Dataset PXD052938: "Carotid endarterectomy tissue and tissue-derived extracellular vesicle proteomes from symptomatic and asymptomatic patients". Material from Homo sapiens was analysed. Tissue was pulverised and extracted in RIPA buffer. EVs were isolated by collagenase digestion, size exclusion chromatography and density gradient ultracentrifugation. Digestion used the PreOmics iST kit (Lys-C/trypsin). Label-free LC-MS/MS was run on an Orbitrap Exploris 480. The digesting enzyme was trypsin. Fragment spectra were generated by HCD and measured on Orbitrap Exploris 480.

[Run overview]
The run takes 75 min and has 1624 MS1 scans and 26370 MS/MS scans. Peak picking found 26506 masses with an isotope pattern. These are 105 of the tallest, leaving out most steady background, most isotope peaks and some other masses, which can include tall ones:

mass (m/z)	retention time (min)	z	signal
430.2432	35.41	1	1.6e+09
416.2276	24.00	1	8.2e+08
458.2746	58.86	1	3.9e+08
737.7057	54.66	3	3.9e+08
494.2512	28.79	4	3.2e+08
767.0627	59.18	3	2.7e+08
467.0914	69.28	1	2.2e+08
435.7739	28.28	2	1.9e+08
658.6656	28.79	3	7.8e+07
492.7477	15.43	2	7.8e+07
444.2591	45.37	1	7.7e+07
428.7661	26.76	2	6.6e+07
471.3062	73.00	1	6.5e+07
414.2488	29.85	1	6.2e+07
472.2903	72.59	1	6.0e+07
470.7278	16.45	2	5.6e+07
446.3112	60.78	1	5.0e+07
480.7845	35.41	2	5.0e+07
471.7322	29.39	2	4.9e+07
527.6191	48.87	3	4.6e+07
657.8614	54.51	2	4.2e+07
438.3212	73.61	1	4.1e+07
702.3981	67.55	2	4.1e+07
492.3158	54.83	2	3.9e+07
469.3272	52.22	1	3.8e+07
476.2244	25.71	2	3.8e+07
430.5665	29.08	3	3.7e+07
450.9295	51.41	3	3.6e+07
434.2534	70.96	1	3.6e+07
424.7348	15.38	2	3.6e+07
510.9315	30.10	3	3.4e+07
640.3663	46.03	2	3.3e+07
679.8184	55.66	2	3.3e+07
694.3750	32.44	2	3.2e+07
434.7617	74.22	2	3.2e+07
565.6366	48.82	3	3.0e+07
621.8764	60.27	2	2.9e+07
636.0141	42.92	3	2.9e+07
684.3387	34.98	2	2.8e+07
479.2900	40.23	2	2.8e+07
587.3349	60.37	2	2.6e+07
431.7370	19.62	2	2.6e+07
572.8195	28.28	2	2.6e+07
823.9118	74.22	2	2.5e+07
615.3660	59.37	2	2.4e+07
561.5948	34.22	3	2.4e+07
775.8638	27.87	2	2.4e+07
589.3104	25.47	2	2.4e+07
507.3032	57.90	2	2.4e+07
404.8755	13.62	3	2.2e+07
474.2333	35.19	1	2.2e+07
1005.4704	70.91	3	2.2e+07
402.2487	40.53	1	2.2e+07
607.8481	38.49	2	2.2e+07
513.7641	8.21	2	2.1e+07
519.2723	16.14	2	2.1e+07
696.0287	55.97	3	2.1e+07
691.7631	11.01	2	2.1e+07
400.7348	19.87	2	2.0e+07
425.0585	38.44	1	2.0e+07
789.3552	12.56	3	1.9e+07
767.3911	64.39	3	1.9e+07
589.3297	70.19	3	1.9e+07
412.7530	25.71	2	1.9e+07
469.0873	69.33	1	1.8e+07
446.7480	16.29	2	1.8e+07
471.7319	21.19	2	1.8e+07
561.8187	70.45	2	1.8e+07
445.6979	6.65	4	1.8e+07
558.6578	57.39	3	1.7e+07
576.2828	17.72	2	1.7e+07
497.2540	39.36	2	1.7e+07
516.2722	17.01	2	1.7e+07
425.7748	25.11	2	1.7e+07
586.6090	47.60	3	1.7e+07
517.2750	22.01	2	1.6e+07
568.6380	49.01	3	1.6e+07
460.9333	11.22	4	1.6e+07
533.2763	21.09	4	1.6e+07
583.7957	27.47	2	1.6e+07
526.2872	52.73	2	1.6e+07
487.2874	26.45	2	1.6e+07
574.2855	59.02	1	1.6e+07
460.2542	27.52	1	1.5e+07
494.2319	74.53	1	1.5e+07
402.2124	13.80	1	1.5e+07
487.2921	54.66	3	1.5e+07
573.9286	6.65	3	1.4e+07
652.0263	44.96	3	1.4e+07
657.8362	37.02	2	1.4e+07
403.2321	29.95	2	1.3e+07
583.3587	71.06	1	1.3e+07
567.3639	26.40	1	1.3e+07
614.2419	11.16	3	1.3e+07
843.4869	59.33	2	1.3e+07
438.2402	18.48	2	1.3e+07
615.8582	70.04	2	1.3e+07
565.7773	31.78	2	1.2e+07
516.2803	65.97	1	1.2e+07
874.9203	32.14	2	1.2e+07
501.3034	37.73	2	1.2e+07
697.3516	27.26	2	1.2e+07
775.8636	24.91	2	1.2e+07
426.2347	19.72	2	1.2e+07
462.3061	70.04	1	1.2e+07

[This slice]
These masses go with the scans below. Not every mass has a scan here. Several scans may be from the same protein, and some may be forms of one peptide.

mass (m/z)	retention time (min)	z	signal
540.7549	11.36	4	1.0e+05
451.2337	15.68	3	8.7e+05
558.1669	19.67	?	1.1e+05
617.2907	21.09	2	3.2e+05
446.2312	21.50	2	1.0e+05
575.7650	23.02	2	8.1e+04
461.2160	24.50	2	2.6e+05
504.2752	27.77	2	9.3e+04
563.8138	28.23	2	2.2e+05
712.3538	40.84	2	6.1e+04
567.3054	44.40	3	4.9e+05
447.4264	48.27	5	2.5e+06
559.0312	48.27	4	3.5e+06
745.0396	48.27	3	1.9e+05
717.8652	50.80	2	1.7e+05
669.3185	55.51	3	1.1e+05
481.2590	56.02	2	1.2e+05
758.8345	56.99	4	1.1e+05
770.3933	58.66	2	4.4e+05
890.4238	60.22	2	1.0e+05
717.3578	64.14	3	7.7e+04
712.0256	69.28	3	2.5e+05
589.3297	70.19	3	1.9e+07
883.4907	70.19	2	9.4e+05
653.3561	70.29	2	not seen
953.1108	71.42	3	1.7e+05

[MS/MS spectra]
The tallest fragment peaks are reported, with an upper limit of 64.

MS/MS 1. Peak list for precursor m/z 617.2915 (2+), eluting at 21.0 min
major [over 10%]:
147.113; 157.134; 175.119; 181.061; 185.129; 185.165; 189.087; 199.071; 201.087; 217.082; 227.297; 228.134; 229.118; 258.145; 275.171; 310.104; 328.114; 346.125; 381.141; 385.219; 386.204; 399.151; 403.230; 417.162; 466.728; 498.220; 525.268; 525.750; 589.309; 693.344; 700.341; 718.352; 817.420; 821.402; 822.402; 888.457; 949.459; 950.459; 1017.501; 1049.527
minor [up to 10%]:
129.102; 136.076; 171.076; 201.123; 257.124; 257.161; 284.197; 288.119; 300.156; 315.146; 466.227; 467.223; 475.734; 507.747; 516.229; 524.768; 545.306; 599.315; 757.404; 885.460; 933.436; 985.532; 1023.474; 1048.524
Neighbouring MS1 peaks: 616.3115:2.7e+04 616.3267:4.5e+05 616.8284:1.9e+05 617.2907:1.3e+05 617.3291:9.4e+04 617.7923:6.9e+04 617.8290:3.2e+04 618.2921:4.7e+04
Assignments: y1 +K 147.11 | y2 +Q 275.17 | y3 +Q 403.23 | y4 +W 589.31 | y5 +E 718.35 | y6 +V 817.42 | y7 +A 888.46 | y8 +E 1017.50 | b2 +ES 217.08 | b3 +E 346.13 | b4 +A 417.16 | b5 +V 516.23 | y1-H2O 129.10 | y2-H2O 257.16 | y2-NH3 258.15 | y3-H2O 385.22 | y3-NH3 386.20 | y5-H2O 700.34 | b2-H2O 199.07 | b3-H2O 328.11 | b4-H2O 399.15 | b5-H2O 498.22 | a2 189.09 | int(EA) 201.09 | int(VE-CO) 201.12 | int(VE) 229.12 | int(QQ) 257.12 | int(SEA) 288.12 | int(EAV) 300.16 | int(WQ) 315.15
Peptide: ESEAVEWQQK
Est. probability: 0.99

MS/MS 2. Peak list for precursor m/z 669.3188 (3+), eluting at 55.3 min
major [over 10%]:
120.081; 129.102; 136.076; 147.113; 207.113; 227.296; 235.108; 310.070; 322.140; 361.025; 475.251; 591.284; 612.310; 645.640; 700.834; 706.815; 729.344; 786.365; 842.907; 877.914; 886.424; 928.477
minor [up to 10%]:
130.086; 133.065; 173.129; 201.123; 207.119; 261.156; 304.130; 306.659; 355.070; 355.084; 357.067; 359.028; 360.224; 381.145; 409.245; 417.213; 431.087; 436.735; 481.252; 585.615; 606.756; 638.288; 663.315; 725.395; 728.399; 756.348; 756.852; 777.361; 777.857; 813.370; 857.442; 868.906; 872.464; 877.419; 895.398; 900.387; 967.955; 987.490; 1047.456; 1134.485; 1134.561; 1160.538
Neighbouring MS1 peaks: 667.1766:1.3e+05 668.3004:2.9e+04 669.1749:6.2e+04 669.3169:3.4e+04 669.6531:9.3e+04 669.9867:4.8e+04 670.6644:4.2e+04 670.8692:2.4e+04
Assignments: y1 +K 147.11 | y2 +N 261.16 | y3 +V 360.22 | y4 +D 475.25 | y5 +H 612.31 | y5++ 306.66 | y6 +I 725.40 | y7 +F 872.46 | y7++ 436.74 | y8 +D 987.49 | y9 +F 1134.56 | y11++ +HE 700.83 | y12++ +G 729.34 | y13++ +N 786.37 | y14++ +L 842.91 | y15++ +S 886.42 | y15+++ 591.28 | y16++ +Y 967.96 | y16+++ 645.64 | b2 +AY 235.11 | b3 +S 322.14 | b10 1134.49 | y1-H2O 129.10 | y1-NH3 130.09 | y13-H2O++ 777.36 | y13-NH3++ 777.86 | y15-H2O++ 877.42 | y15-NH3++ 877.91 | b3-H2O 304.13 | b4-H2O 417.21 | a2 207.11 | prec-H2O+++ 663.32 | int(SL-CO) 173.13 | int(SL) 201.12 | imm(F) 120.08 | imm(Y) 136.08
Peptide: AYSLNGHEFDFIHDVNK
Est. probability: 0.99

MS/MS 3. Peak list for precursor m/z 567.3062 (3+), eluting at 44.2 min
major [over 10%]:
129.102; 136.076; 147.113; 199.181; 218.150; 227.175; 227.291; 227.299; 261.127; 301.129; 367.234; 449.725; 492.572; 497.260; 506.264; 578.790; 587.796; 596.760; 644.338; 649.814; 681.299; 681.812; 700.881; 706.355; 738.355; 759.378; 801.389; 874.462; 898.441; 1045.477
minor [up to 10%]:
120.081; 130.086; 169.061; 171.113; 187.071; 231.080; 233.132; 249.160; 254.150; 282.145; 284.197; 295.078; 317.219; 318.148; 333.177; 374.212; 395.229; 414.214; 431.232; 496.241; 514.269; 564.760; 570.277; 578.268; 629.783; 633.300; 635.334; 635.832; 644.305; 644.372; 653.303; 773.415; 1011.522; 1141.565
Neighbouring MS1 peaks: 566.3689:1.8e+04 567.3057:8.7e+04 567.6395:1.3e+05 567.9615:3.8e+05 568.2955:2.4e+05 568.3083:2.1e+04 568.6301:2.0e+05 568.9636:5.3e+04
Assignments: y1 +K 147.11 | y3 +GL 317.22 | y6 +NNV 644.37 | y7 +E 773.42 | y8 +T 874.46 | y9 +H 1011.52 | y9++ 506.26 | y10++ +Y 587.80 | y11++ +L 644.34 | y12++ +L 700.88 | b2 +EG 187.07 | y1-H2O 129.10 | y1-NH3 130.09 | y9-H2O++ 497.26 | y10-H2O++ 578.79 | y11-H2O++ 635.33 | b2-H2O 169.06 | b3-H2O 282.15 | b4-H2O 395.23 | int(GLL) 284.20 | int(LYH) 414.21 | imm(Y) 136.08 | y11-H2O++ isotope 635.83
Peptide: EGLLLYHTENNVGLK
Est. probability: 0.99
Looks chimeric with: LILGLM(+15.99)M(+15.99)PPAHYDAK (3+, m/z 567.96): y2 218.15 | b2 227.18 | y3 333.18 | y4 496.24 | y5 633.30 | y7 801.39 | y8 898.44 | y9 1045.48

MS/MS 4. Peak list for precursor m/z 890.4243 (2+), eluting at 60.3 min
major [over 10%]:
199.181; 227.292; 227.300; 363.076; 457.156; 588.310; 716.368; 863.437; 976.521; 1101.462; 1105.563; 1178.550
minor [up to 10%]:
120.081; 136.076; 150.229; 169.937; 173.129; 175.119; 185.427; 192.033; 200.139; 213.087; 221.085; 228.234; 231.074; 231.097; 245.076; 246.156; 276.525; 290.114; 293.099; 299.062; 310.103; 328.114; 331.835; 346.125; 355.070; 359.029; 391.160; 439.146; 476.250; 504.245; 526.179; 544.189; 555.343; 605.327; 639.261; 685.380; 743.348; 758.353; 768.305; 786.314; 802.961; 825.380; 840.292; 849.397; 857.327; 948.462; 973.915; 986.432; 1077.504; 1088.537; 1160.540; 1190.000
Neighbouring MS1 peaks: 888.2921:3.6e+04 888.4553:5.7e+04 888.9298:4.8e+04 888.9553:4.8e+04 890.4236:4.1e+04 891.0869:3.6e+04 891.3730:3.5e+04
Assignments: y1 +R 175.12 | y2 +A 246.16 | y5 +NEV 588.31 | y6 +Q 716.37 | y7 +F 863.44 | y8 +I 976.52 | y9 +E 1105.56 | b2 +ED 245.08 | b3 +T 346.13 | y9-NH3 1088.54 | b3-H2O 328.11 | b4-H2O 457.16 | b5-H2O 544.19 | b7-H2O 786.31 | imm(F) 120.08
Peptide: EDTESLEIFQNEVAR
Est. probability: 0.99

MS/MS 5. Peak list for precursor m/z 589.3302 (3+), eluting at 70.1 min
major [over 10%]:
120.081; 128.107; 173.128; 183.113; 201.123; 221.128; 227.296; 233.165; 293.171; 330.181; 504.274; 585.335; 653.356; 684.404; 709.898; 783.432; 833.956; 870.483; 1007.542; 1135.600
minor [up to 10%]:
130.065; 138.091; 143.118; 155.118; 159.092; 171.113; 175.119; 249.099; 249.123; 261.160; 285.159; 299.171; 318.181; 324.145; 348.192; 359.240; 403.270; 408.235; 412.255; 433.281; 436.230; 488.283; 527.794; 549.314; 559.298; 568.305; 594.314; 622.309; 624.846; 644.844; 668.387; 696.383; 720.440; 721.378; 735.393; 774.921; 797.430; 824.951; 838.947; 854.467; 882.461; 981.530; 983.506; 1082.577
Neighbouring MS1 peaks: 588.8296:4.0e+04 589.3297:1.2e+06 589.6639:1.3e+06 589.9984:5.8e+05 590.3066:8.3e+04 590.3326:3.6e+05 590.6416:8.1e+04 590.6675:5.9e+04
Assignments: y1 +R 175.12 | y3 +LA 359.24 | y4 +E 488.28 | y5 +P 585.34 | y5++ 293.17 | y6 +V 684.40 | y7 +W 870.48 | y8 +H 1007.54 | y8++ 504.27 | y9 +Q 1135.60 | y9++ 568.31 | y10++ +L 624.85 | y11++ +G 653.36 | y12++ +L 709.90 | y13++ +F 783.43 | y14++ +T 833.96 | b2 +VT 201.12 | b3 +F 348.19 | b9 1082.58 | y9-H2O++ 559.30 | y11-NH3++ 644.84 | y13-NH3++ 774.92 | y14-H2O++ 824.95 | b2-H2O 183.11 | b3-H2O 330.18 | a2 173.13 | int(LG-CO) 143.12 | int(LG) 171.11 | int(TF-CO) 221.13 | int(FL-CO) 233.17 | int(TF) 249.12 | int(FL) 261.16 | int(GLQ) 299.17 | int(FLG) 318.18 | int(HW) 324.15 | int(LGLQ) 412.26 | int(GLQH) 436.23 | imm(F) 120.08 | imm(W) 159.09
Peptide: VTFLGLQHWVPELAR
Est. probability: 0.99

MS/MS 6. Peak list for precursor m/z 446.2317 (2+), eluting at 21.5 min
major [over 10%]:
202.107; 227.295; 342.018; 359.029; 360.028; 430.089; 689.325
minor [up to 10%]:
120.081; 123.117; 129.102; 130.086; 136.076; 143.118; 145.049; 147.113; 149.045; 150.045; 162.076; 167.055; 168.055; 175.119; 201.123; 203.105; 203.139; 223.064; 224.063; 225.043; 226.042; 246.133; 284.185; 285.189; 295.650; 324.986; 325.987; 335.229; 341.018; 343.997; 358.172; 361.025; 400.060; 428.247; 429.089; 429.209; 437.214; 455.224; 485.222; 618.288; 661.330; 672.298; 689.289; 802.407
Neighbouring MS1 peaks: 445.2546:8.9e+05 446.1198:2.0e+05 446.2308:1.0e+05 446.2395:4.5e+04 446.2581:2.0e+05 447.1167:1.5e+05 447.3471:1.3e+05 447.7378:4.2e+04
Assignments: y2 +LA 203.14 | b3 +KND 358.17 | b4 +P 455.22 | b5 +Y 618.29 | b6 +A 689.33 | b7 +L 802.41 | b4-H2O 437.21 | b6-NH3 672.30 | a6 661.33 | imm(Y) 136.08
Peptide: KNDPYALA
Est. probability: 0.85

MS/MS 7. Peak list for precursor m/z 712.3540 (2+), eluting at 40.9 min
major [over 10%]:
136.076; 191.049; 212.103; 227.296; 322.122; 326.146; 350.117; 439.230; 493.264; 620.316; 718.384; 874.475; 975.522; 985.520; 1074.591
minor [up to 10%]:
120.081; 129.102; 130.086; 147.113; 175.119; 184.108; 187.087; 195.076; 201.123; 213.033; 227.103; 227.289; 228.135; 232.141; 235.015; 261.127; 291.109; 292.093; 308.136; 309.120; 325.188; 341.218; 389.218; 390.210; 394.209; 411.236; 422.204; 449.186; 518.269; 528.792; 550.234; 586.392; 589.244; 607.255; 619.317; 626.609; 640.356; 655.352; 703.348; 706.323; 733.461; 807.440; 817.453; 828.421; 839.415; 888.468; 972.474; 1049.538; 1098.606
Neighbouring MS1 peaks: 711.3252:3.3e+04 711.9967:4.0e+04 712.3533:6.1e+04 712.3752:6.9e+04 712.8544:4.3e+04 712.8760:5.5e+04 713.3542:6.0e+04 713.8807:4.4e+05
Assignments: y1 +R 175.12 | y4 +GAS 390.21 | y5 +Q 518.27 | y6 +T 619.32 | y7 +V 718.38 | y8 +V 817.45 | y9 +G 874.48 | y10 +T 975.52 | y11 +V 1074.59 | b2 +M(+15.99)W(+15.99) 350.12 | b3 +V 449.19 | b4 +T 550.23 | b5 +G 607.26 | b6 +V 706.32 | y11-H2O++ 528.79 | b5-H2O 589.24 | a2 322.12 | prec-H2O++ 703.35
Peptide: M(+15.99)W(+15.99)VTGVVTQGASR
Est. probability: 0.90

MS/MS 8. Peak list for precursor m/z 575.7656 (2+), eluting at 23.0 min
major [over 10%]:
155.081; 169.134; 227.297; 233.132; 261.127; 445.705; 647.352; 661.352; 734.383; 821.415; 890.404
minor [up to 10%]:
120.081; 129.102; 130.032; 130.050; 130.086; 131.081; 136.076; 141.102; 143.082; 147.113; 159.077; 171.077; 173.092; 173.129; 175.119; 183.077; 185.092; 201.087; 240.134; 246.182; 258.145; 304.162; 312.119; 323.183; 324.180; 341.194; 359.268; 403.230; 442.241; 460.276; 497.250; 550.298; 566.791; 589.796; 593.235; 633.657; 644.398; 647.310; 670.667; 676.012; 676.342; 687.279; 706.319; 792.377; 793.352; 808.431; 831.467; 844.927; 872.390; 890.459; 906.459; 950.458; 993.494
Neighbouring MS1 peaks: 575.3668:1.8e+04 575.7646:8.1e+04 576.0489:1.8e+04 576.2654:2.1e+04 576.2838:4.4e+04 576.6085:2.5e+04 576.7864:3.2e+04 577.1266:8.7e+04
Assignments: y1 +K 147.11 | y3 +HG 341.19 | y4 +T 442.24 | y5 +C(+47.98) 593.24 | y6 +L 706.32 | y7 +S 793.35 | y8 +P 890.40 | y8++ 445.71 | b2 +M(+15.99)I 261.13 | y1-H2O 129.10 | y1-NH3 130.09 | y3-H2O 323.18 | y8-H2O 872.39 | a2 233.13 | int(PSLC(+47.98)TH) 687.28
Peptide: M(+15.99)IPSLC(+47.98)THGK
Est. probability: 0.90

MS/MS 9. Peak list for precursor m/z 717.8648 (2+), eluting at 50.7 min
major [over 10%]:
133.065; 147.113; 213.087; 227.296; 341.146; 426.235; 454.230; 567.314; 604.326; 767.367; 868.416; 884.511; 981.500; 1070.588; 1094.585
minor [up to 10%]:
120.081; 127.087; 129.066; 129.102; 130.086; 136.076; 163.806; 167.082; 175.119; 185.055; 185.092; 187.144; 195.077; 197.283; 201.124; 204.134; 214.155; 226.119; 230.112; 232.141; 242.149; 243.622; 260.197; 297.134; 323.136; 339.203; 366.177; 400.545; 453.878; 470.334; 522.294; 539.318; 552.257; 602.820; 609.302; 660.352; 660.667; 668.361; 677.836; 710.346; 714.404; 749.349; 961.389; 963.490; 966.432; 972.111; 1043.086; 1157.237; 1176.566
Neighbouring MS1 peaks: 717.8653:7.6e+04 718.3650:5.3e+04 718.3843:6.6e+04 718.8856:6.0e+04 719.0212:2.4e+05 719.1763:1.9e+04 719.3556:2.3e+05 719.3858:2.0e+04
Assignments: y1 +R 175.12 | y2 +G 232.14 | y5 +ETF 609.30 | y6 +T 710.35 | y7 +G 767.37 | y8 +T 868.42 | y9 +L 981.50 | y10 +I 1094.59 | y12++ +PQ 660.35 | b2 +DP 213.09 | b3 +Q 341.15 | b4 +I 454.23 | b5 +L 567.31 | b6 +T 668.36 | y9-H2O 963.49 | y11-H2O++ 602.82 | b2-H2O 195.08 | b3-H2O 323.14 | a2 185.09 | a4 426.24 | a5 539.32 | int(QI-CO) 214.16 | int(PQ) 226.12 | int(QI) 242.15 | int(PQI) 339.20 | imm(F) 120.08
Peptide: DPQILTGTETFGR
Est. probability: 0.99
Looks chimeric with: VEHWGLDEPLLK (2+, m/z 718.38): y1 147.11 | y2 260.20 | b3 366.18 | y4 470.33 | b4 552.26 | y6 714.40 | y8 884.51 | b8 966.43 | y9 1070.59 | b10 1176.57

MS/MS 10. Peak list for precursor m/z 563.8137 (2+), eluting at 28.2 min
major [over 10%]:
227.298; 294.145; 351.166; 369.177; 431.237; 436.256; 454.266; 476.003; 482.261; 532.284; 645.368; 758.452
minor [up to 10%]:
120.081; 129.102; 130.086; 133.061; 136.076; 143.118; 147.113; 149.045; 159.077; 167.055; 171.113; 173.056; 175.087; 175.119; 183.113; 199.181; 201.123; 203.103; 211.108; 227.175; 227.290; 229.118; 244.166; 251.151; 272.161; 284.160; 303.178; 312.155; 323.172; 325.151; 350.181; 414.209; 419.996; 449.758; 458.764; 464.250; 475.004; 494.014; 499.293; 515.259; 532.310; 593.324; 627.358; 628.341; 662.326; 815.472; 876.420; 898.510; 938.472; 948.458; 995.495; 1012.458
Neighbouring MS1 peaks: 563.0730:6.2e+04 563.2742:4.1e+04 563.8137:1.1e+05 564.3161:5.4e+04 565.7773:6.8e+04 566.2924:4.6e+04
Assignments: y1 +R 175.12 | y3 +GA 303.18 | y4 +Q 431.24 | y5 +T 532.28 | y6 +I 645.37 | y7 +I 758.45 | y8 +G 815.47 | y9 +T(-18.01) 898.51 | y9++ 449.76 | y10++ +V 499.29 | b2 +EV 229.12 | b3 +T(-18.01) 312.16 | b4 +G 369.18 | b5 +I 482.26 | y4-NH3 414.21 | y5-NH3 515.26 | y6-H2O 627.36 | y6-NH3 628.34 | b2-H2O 211.11 | b3-H2O 294.15 | b4-H2O 351.17 | b5-H2O 464.25 | a2 201.12 | a3 284.16 | a5 454.27 | int(GI-CO) 143.12 | int(GI) 171.11 | int(VT(-18.01)) 183.11 | int(II-CO) 199.18 | int(II) 227.18
Peptide: EVT(-18.01)GIITQGAR
Est. probability: 0.90

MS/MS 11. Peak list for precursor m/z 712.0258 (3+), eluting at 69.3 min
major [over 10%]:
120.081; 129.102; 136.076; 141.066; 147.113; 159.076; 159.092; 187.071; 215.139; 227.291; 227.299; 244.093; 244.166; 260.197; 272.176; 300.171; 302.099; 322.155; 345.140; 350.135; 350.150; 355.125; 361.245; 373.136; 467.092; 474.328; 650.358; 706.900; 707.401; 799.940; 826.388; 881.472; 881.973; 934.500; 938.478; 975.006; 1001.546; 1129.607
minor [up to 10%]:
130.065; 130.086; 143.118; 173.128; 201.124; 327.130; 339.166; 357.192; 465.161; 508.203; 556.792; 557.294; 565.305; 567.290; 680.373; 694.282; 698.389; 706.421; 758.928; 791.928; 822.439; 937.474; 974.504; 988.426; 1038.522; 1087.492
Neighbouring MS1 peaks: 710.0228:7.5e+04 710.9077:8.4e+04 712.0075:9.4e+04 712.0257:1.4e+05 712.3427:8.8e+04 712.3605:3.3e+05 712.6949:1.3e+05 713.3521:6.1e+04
Assignments: y1 +K 147.11 | y2 +L 260.20 | y3 +T 361.25 | y4 +L 474.33 | y8 1001.55 | y9 +Q 1129.61 | y9++ 565.31 | y11++ +GL 650.36 | y12++ +L 706.90 | y13++ +W 799.94 | y14++ +Y 881.47 | y16++ +GE 974.50 | b2 +AD 187.07 | b3 +G 244.09 | b4 +E 373.14 | y1-H2O 129.10 | y1-NH3 130.09 | y9-NH3++ 556.79 | y12-NH3++ 698.39 | y15-NH3++ 937.47 | b4-H2O 355.13 | a2 159.08 | a4 345.14 | int(LT) 215.14 | int(WL-CO) 272.18 | int(WL) 300.17 | int(DGE) 302.10 | int(YW-CO) 322.16 | int(GEY) 350.14 | int(YW) 350.15 | int(WLG) 357.19 | int(DGEY) 465.16 | imm(Y) 136.08 | imm(W) 159.09 | y9-NH3++ isotope 557.29 | y12++ isotope 707.40 | y14++ isotope 881.97
Peptide: ADGEYWLGLQNM(+31.99)HLLTLK
Est. probability: 0.85

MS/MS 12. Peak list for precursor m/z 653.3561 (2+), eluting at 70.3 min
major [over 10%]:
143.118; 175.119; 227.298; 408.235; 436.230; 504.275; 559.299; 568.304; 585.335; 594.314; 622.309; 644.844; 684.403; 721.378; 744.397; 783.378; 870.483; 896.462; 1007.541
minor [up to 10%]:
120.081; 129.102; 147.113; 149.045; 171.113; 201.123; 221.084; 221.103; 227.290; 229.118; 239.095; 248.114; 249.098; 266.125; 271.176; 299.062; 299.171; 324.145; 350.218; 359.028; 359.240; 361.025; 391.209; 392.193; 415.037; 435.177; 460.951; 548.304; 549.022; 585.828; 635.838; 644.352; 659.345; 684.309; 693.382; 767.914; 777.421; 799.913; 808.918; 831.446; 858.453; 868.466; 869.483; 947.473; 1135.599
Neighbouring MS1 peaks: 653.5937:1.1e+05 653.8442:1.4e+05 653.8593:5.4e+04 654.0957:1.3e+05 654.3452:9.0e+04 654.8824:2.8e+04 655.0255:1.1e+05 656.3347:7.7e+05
Compared with scan 5, the neutral mass is about 460.27 Da lighter. Recurring here: that scan's y3, y5, y6, y7, y8, y8++, y9 and y9++. Moved by the same mass: scan 5's b9 to 622.31 (b5 here).
Assignments: y1 +R 175.12 | y3 +LA 359.24 | y5 +PE 585.34 | y6 +V 684.40 | y7 +W 870.48 | y8 +H 1007.54 | y8++ 504.28 | y9 +Q 1135.60 | y9++ 568.30 | b2 +GL 171.11 | b3 +Q 299.17 | b4 +H 436.23 | b5 +W 622.31 | b6 +V 721.38 | b8 +PE 947.47 | y9-H2O++ 559.30 | a2 143.12 | a3 271.18 | a4 408.24 | a5 594.31 | a6 693.38 | prec-H2O++ 644.35 | prec-NH3++ 644.84 | int(QH) 266.13 | int(HW) 324.15
Peptide: GLQHWVPELAR
Est. probability: 0.99

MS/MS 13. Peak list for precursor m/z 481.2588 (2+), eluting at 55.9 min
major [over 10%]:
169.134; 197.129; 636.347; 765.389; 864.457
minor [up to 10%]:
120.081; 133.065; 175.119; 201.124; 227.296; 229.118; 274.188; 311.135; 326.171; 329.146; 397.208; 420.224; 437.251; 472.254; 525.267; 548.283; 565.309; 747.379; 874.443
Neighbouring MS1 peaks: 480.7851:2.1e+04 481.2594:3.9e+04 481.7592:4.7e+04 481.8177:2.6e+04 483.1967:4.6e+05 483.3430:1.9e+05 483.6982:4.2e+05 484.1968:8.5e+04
Assignments: y1 +R 175.12 | y2 +V 274.19 | y3 +Y 437.25 | y4 +Q 565.31 | y5 +A 636.35 | y6 +E 765.39 | y7 +V 864.46 | b2 +PV 197.13 | b3 +E 326.17 | b4 +A 397.21 | b5 +Q 525.27 | y3-NH3 420.22 | y4-NH3 548.28 | y6-H2O 747.38 | a2 169.13 | prec-H2O++ 472.25 | int(VE-CO) 201.12 | int(VE) 229.12 | int(EAQ-H2O) 311.14 | int(EAQ) 329.15
Peptide: PVEAQYVR
Est. probability: 0.99

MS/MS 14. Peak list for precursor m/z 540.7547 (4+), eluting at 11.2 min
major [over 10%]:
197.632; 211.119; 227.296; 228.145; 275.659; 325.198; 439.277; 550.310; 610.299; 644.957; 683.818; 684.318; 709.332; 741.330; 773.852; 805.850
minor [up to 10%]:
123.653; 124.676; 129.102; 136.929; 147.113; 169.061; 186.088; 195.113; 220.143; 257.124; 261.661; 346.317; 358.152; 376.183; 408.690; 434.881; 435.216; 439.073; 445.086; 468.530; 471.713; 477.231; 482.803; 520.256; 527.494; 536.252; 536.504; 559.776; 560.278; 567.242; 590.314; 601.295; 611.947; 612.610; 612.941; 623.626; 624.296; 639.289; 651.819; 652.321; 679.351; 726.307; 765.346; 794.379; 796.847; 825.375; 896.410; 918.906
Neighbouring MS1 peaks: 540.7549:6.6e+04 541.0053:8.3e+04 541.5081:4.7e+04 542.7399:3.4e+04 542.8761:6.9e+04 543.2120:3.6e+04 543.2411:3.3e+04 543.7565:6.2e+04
Assignments: y1 +K 147.11 | y3 +ND 376.18 | y4 +T 477.23 | y5 +L 590.31 | y9++ 559.78 | y10++ +T 610.30 | y11++ +M(+15.99) 683.82 | y12++ +D 741.33 | y13++ +E 805.85 | y15+++ +PQ 612.61 | y16+++ +P 644.96 | b2 +AR 228.15 | b3 +P 325.20 | b5 +PQ 550.31 | b5++ 275.66 | b6 +E 679.35 | b7 +D 794.38 | y1-H2O 129.10 | y10-H2O++ 601.30 | y11-CH4SO++ 651.82 | y12-CH4SO++ 709.33 | y13-CH4SO++ 773.85 | y13-H2O++ 796.85 | b2-NH3 211.12 | prec-H2O++++ 536.25 | prec-NH3++++ 536.50 | int(PP) 195.11 | int(PPQED) 567.24 | y9++ isotope 560.28 | y15+++ isotope 612.94 | y11++ isotope 684.32
Peptide: ARPPQEDM(+15.99)TDREQLTNDK
Est. probability: 0.99

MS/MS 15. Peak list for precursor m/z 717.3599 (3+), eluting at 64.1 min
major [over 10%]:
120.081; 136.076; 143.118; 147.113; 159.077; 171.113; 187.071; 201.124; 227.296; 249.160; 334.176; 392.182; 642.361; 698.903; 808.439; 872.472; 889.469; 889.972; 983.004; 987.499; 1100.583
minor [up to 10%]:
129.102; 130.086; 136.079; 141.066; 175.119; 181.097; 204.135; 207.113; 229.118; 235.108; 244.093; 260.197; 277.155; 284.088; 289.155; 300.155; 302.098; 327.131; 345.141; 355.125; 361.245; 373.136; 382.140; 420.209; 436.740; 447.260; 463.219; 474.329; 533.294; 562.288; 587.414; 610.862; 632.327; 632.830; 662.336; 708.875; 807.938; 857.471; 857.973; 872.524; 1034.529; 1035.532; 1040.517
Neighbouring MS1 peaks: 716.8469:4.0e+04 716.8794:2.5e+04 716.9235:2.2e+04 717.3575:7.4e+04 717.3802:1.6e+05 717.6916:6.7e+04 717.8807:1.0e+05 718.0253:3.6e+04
Compared with scan 11, this peptide measures about 16.00 Da heavier. Shared peaks include that scan's b2, b3, b4, y1, y2, y3 and y4. Shifted by that mass, divided by the ion's charge: that scan's y13++ to 807.94, y14++ to 889.47.
Assignments: y1 +K 147.11 | y2 +L 260.20 | y3 +T 361.25 | y4 +L 474.33 | y5 +L 587.41 | y11++ 642.36 | y12++ +L 698.90 | y13++ +W(+31.99) 807.94 | y14++ +Y 889.47 | b2 +AD 187.07 | b3 +G 244.09 | b4 +E 373.14 | y1-H2O 129.10 | y1-NH3 130.09 | y14-CH4SO++ 857.47 | b4-H2O 355.13 | a2 159.08 | a4 345.14 | int(DGE-H2O) 284.09 | int(DGE) 302.10 | imm(Y) 136.08 | y13++ isotope 808.44 | y14-CH4SO++ isotope 857.97 | y14++ isotope 889.97
Peptide: ADGEYW(+31.99)LGLQNM(+15.99)HLLTLK
Est. probability: 0.90

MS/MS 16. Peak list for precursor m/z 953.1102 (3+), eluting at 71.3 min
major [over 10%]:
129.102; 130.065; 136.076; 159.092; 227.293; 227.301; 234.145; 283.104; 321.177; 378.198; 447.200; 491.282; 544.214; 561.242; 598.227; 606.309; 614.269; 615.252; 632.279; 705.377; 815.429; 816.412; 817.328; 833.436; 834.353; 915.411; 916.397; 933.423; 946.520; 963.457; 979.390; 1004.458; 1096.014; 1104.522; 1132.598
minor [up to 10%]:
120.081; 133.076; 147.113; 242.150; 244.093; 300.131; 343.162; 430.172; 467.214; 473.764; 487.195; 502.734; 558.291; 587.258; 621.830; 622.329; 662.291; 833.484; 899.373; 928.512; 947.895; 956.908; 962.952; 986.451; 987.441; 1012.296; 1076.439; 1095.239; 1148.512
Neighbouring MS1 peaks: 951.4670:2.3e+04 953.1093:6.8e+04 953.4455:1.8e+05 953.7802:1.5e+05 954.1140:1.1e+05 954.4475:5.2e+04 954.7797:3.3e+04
Assignments: y1 +K 147.11 | y2 +S 234.15 | y3 +S 321.18 | y4 +G 378.20 | y5 +L 491.28 | y6 +D 606.31 | y7 +V 705.38 | y8 +Q 833.44 | y9 +L 946.52 | y9++ 473.76 | y10 +W 1132.60 | y18++ 962.95 | b3 +QGN 300.13 | b4 +F 447.20 | b5 +N 561.24 | b6 +A 632.28 | b7 +W(+15.99) 834.35 | b8 +V 933.42 | b9 +A 1004.46 | b11 +GS 1148.51 | y1-H2O 129.10 | y8-H2O 815.43 | y8-NH3 816.41 | y9-H2O 928.51 | y10-NH3++ 558.29 | y11-H2O++ 621.83 | y20-H2O++ 1104.52 | b3-NH3 283.10 | b4-NH3 430.17 | b5-NH3 544.21 | b6-H2O 614.27 | b6-NH3 615.25 | b7-NH3 817.33 | b8-H2O 915.41 | b8-NH3 916.40 | b9-H2O 986.45 | b9-NH3 987.44 | int(LQ) 242.15 | int(DQ) 244.09 | int(QVD) 343.16 | imm(F) 120.08 | imm(Y) 136.08 | imm(W) 159.09 | y11-H2O++ isotope 622.33 | y18++ isotope 963.46
Peptide: QGNFNAW(+15.99)VAGSYGNDQWLQVDLGSSK
Est. probability: 0.90

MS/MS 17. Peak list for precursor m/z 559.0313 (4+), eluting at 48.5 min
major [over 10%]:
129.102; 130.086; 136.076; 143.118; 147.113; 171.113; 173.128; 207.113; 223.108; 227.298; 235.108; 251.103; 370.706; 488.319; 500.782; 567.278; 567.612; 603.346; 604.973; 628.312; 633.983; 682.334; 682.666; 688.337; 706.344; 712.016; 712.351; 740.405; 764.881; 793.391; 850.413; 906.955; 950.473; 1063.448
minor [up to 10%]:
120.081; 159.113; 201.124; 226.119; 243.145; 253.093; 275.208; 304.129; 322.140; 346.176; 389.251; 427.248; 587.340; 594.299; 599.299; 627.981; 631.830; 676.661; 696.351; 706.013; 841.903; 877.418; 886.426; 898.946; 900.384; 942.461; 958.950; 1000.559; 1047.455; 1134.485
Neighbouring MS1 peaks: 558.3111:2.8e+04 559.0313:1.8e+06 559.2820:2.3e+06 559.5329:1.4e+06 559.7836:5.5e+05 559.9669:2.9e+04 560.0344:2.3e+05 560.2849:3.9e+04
Assignments: y1 +K 147.11 | y2 +K 275.21 | y3 +N 389.25 | y4 +V 488.32 | y5 +D 603.35 | y6 +H 740.41 | y6++ 370.71 | y7++ +I 427.25 | y8 +F 1000.56 | y8++ 500.78 | y10++ +FD 631.83 | y11++ +E 696.35 | y12++ +H 764.88 | y13++ +G 793.39 | y14++ +N 850.41 | y14+++ 567.28 | y15++ +L 906.96 | y15+++ 604.97 | y16++ +S 950.47 | y16+++ 633.98 | y17+++ +Y 688.34 | y18+++ +A 712.02 | b2 +VA 171.11 | y1-H2O 129.10 | y1-NH3 130.09 | y14-NH3++ 841.90 | a2 143.12 | int(SL-CO) 173.13 | int(SL) 201.12 | int(AY-CO) 207.11 | int(YS-CO) 223.11 | int(AY) 235.11 | int(NK) 243.15 | int(YS) 251.10 | int(HD) 253.09 | int(AYS-H2O) 304.13 | int(AYS) 322.14 | imm(F) 120.08 | imm(Y) 136.08 | y14+++ isotope 567.61 | y18+++ isotope 712.35
Peptide: VAYSLNGHEFDFIHDVNKK
Est. probability: 0.99

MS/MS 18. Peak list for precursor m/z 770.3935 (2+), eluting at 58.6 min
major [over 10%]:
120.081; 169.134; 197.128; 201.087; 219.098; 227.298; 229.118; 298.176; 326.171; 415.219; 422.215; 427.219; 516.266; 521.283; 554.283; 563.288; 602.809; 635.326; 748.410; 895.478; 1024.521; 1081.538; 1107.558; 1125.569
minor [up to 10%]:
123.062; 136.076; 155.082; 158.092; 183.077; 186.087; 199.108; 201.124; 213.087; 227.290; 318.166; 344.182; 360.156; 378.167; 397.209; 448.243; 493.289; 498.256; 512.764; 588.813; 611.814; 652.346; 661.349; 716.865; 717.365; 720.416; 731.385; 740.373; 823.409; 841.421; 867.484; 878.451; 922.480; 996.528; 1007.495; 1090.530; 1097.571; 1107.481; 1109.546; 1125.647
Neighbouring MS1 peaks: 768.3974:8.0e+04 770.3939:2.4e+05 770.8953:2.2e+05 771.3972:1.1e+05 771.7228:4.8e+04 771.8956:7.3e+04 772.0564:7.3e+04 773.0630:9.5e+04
Assignments: y2 +EA 219.10 | y3 +V 318.17 | y4 +P 415.22 | y5 +T 516.27 | b2 +NA 186.09 | b4 +VH 422.22 | b5 +V 521.28 | b6 +N 635.33 | b7 +L 748.41 | b8 +F 895.48 | b8++ 448.24 | b9 +E 1024.52 | b9++ 512.76 | b10 +T 1125.57 | b10++ 563.29 | b11++ +P 611.81 | b12++ +V 661.35 | y2-H2O 201.09 | y4-H2O 397.21 | y5-H2O 498.26 | b7-NH3 731.39 | b8-NH3 878.45 | b9-NH3 1007.50 | b10-H2O 1107.56 | b10-H2O++ 554.28 | b11-H2O++ 602.81 | b12-H2O++ 652.35 | b13-H2O++ 716.87 | a2 158.09 | a5 493.29 | a7 720.42 | a8 867.48 | a9 996.53 | a10 1097.57 | int(PV-CO) 169.13 | int(PV) 197.13 | int(TP) 199.11 | int(VE-CO) 201.12 | int(VE) 229.12 | int(TPV) 298.18 | int(PVE) 326.17 | int(FET-H2O) 360.16 | int(FET) 378.17 | int(ETPV) 427.22 | imm(F) 120.08 | b13-H2O++ isotope 717.37
Peptide: NAVHVNLFETPVEA
Est. probability: 0.99

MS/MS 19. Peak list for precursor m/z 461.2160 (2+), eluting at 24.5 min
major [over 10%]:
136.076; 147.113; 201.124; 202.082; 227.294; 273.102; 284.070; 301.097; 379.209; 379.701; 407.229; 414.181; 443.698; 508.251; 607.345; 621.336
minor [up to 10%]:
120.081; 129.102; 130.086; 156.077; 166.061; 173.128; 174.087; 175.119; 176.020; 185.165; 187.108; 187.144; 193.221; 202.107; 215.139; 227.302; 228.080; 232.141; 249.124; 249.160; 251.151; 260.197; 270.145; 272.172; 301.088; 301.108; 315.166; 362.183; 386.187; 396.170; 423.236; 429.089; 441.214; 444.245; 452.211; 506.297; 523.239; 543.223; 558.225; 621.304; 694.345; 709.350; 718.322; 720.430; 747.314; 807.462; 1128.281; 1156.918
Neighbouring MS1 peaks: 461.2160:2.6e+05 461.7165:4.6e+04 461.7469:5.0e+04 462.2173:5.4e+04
Assignments: y1 +R 175.12 | y3 +GF 379.21 | y4 +E 508.25 | b2 +LH 251.15 | b3 +M(+31.99) 414.18 | b4 +E 543.22 | b6 +GF 747.31 | y3-NH3 362.18 | b3-H2O 396.17 | a3 386.19 | prec-H2O++ 452.21 | imm(F) 120.08
Peptide: LHM(+31.99)EGFR
Est. probability: 0.90

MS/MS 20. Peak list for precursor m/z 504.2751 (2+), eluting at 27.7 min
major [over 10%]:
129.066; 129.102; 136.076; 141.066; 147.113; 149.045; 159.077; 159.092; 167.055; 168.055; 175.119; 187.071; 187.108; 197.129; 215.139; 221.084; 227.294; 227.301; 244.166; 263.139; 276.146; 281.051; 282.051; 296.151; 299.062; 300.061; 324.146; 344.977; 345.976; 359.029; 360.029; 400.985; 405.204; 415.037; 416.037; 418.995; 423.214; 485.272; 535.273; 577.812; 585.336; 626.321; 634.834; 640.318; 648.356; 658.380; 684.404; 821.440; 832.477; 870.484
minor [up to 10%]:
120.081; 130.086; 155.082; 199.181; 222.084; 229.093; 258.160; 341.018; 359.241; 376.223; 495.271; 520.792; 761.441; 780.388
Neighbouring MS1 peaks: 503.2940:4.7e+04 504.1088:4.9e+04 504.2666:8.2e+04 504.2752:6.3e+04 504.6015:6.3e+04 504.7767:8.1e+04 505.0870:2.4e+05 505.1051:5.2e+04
Compared with scan 12, the neutral mass is about 298.16 Da lighter. The peaks in common include scan 12's y1, y3, y5, y6 and y7. Shifted by that mass: scan 12's b5 to 324.15 (b2 here), b6 to 423.21 (b3 here).
Assignments: y1 +R 175.12 | y3 +LA 359.24 | y5 +PE 585.34 | y6 +V 684.40 | y7 +W 870.48 | b2 +HW 324.15 | b3 +V 423.21 | b3-H2O 405.20 | a2 296.15 | prec-H2O++ 495.27 | imm(W) 159.09
Peptide: HWVPELAR
Est. probability: 0.98

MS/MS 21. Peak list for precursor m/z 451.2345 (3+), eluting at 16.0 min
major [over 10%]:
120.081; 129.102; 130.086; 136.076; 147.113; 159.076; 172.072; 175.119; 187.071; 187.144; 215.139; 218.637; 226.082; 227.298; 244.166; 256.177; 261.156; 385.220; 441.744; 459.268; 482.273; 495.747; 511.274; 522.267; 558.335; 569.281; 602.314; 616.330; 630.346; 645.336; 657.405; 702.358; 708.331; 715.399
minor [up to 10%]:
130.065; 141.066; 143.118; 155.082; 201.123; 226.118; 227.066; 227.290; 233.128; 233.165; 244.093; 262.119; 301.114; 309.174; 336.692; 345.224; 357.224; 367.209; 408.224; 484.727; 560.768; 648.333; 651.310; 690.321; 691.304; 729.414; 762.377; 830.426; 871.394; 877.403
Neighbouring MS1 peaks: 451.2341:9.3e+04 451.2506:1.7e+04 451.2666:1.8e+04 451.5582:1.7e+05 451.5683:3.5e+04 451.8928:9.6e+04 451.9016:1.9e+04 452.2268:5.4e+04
Assignments: y1 +R 175.12 | y4 +QAH 511.27 | y5 +H 648.33 | y6 +N 762.38 | y7 +D 877.40 | y8++ +L 495.75 | y9++ +F 569.28 | b2 +TL 215.14 | y9-NH3++ 560.77 | a2 187.14 | imm(F) 120.08
Peptide: TLFLDNHQAHR
Est. probability: 0.99
Looks chimeric with: QDVVNAVR (2+, m/z 450.75): b2 244.09 | y3 345.22 | y4 459.27 | y5 558.34 | y6 657.41

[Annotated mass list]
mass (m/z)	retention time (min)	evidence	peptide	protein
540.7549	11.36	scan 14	ARPPQEDM(+15.99)TDREQLTNDK	ITGA8
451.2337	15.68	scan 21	TLFLDNHQAHR	ITGA8
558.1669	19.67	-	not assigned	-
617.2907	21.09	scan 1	ESEAVEWQQK	MSN
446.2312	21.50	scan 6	KNDPYALA	ITGA8
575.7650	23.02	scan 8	M(+15.99)IPSLC(+47.98)THGK	FBN1
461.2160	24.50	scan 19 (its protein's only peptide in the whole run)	LHM(+31.99)EGFR	LIN28A (rests on one peptide)
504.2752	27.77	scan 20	HWVPELAR	MFGE8
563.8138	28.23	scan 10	EVT(-18.01)GIITQGAR	MFGE8
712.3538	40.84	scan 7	M(+15.99)W(+15.99)VTGVVTQGASR	MFGE8
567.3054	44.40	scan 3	EGLLLYHTENNVGLK	TSPAN9
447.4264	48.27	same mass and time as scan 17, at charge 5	VAYSLNGHEFDFIHDVNKK	MFGE8
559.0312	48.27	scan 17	VAYSLNGHEFDFIHDVNKK	MFGE8
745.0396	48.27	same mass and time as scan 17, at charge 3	VAYSLNGHEFDFIHDVNKK	MFGE8
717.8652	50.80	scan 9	DPQILTGTETFGR	ITGA8
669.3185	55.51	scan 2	AYSLNGHEFDFIHDVNK	MFGE8
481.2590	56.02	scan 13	PVEAQYVR	MFGE8
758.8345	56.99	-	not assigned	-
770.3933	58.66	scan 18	NAVHVNLFETPVEA	MFGE8
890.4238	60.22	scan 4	EDTESLEIFQNEVAR	ERP44
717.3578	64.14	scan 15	ADGEYW(+31.99)LGLQNM(+15.99)HLLTLK	MFAP4
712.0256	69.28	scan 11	ADGEYWLGLQNM(+31.99)HLLTLK	MFAP4
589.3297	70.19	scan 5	VTFLGLQHWVPELAR	MFGE8
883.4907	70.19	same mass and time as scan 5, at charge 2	VTFLGLQHWVPELAR	MFGE8
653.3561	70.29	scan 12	GLQHWVPELAR	MFGE8
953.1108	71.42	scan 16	QGNFNAW(+15.99)VAGSYGNDQWLQVDLGSSK	MFGE8

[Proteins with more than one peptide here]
- Scans 2, 5, 7, 10, 12, 13, 16, 17, 18 and 20: 10 peptides of Lactadherin (MFGE8, Q08431). These scans cover residues 93-107, 136-148, 160-178, 189-206 and 272-308 of its 387 residues.
- Scans 6, 9, 14 and 21: 4 peptides of Integrin alpha-8 (ITGA8, P53708). These scans cover residues 373-385, 556-566, 962-969 and 1042-1059 of its 1063 residues.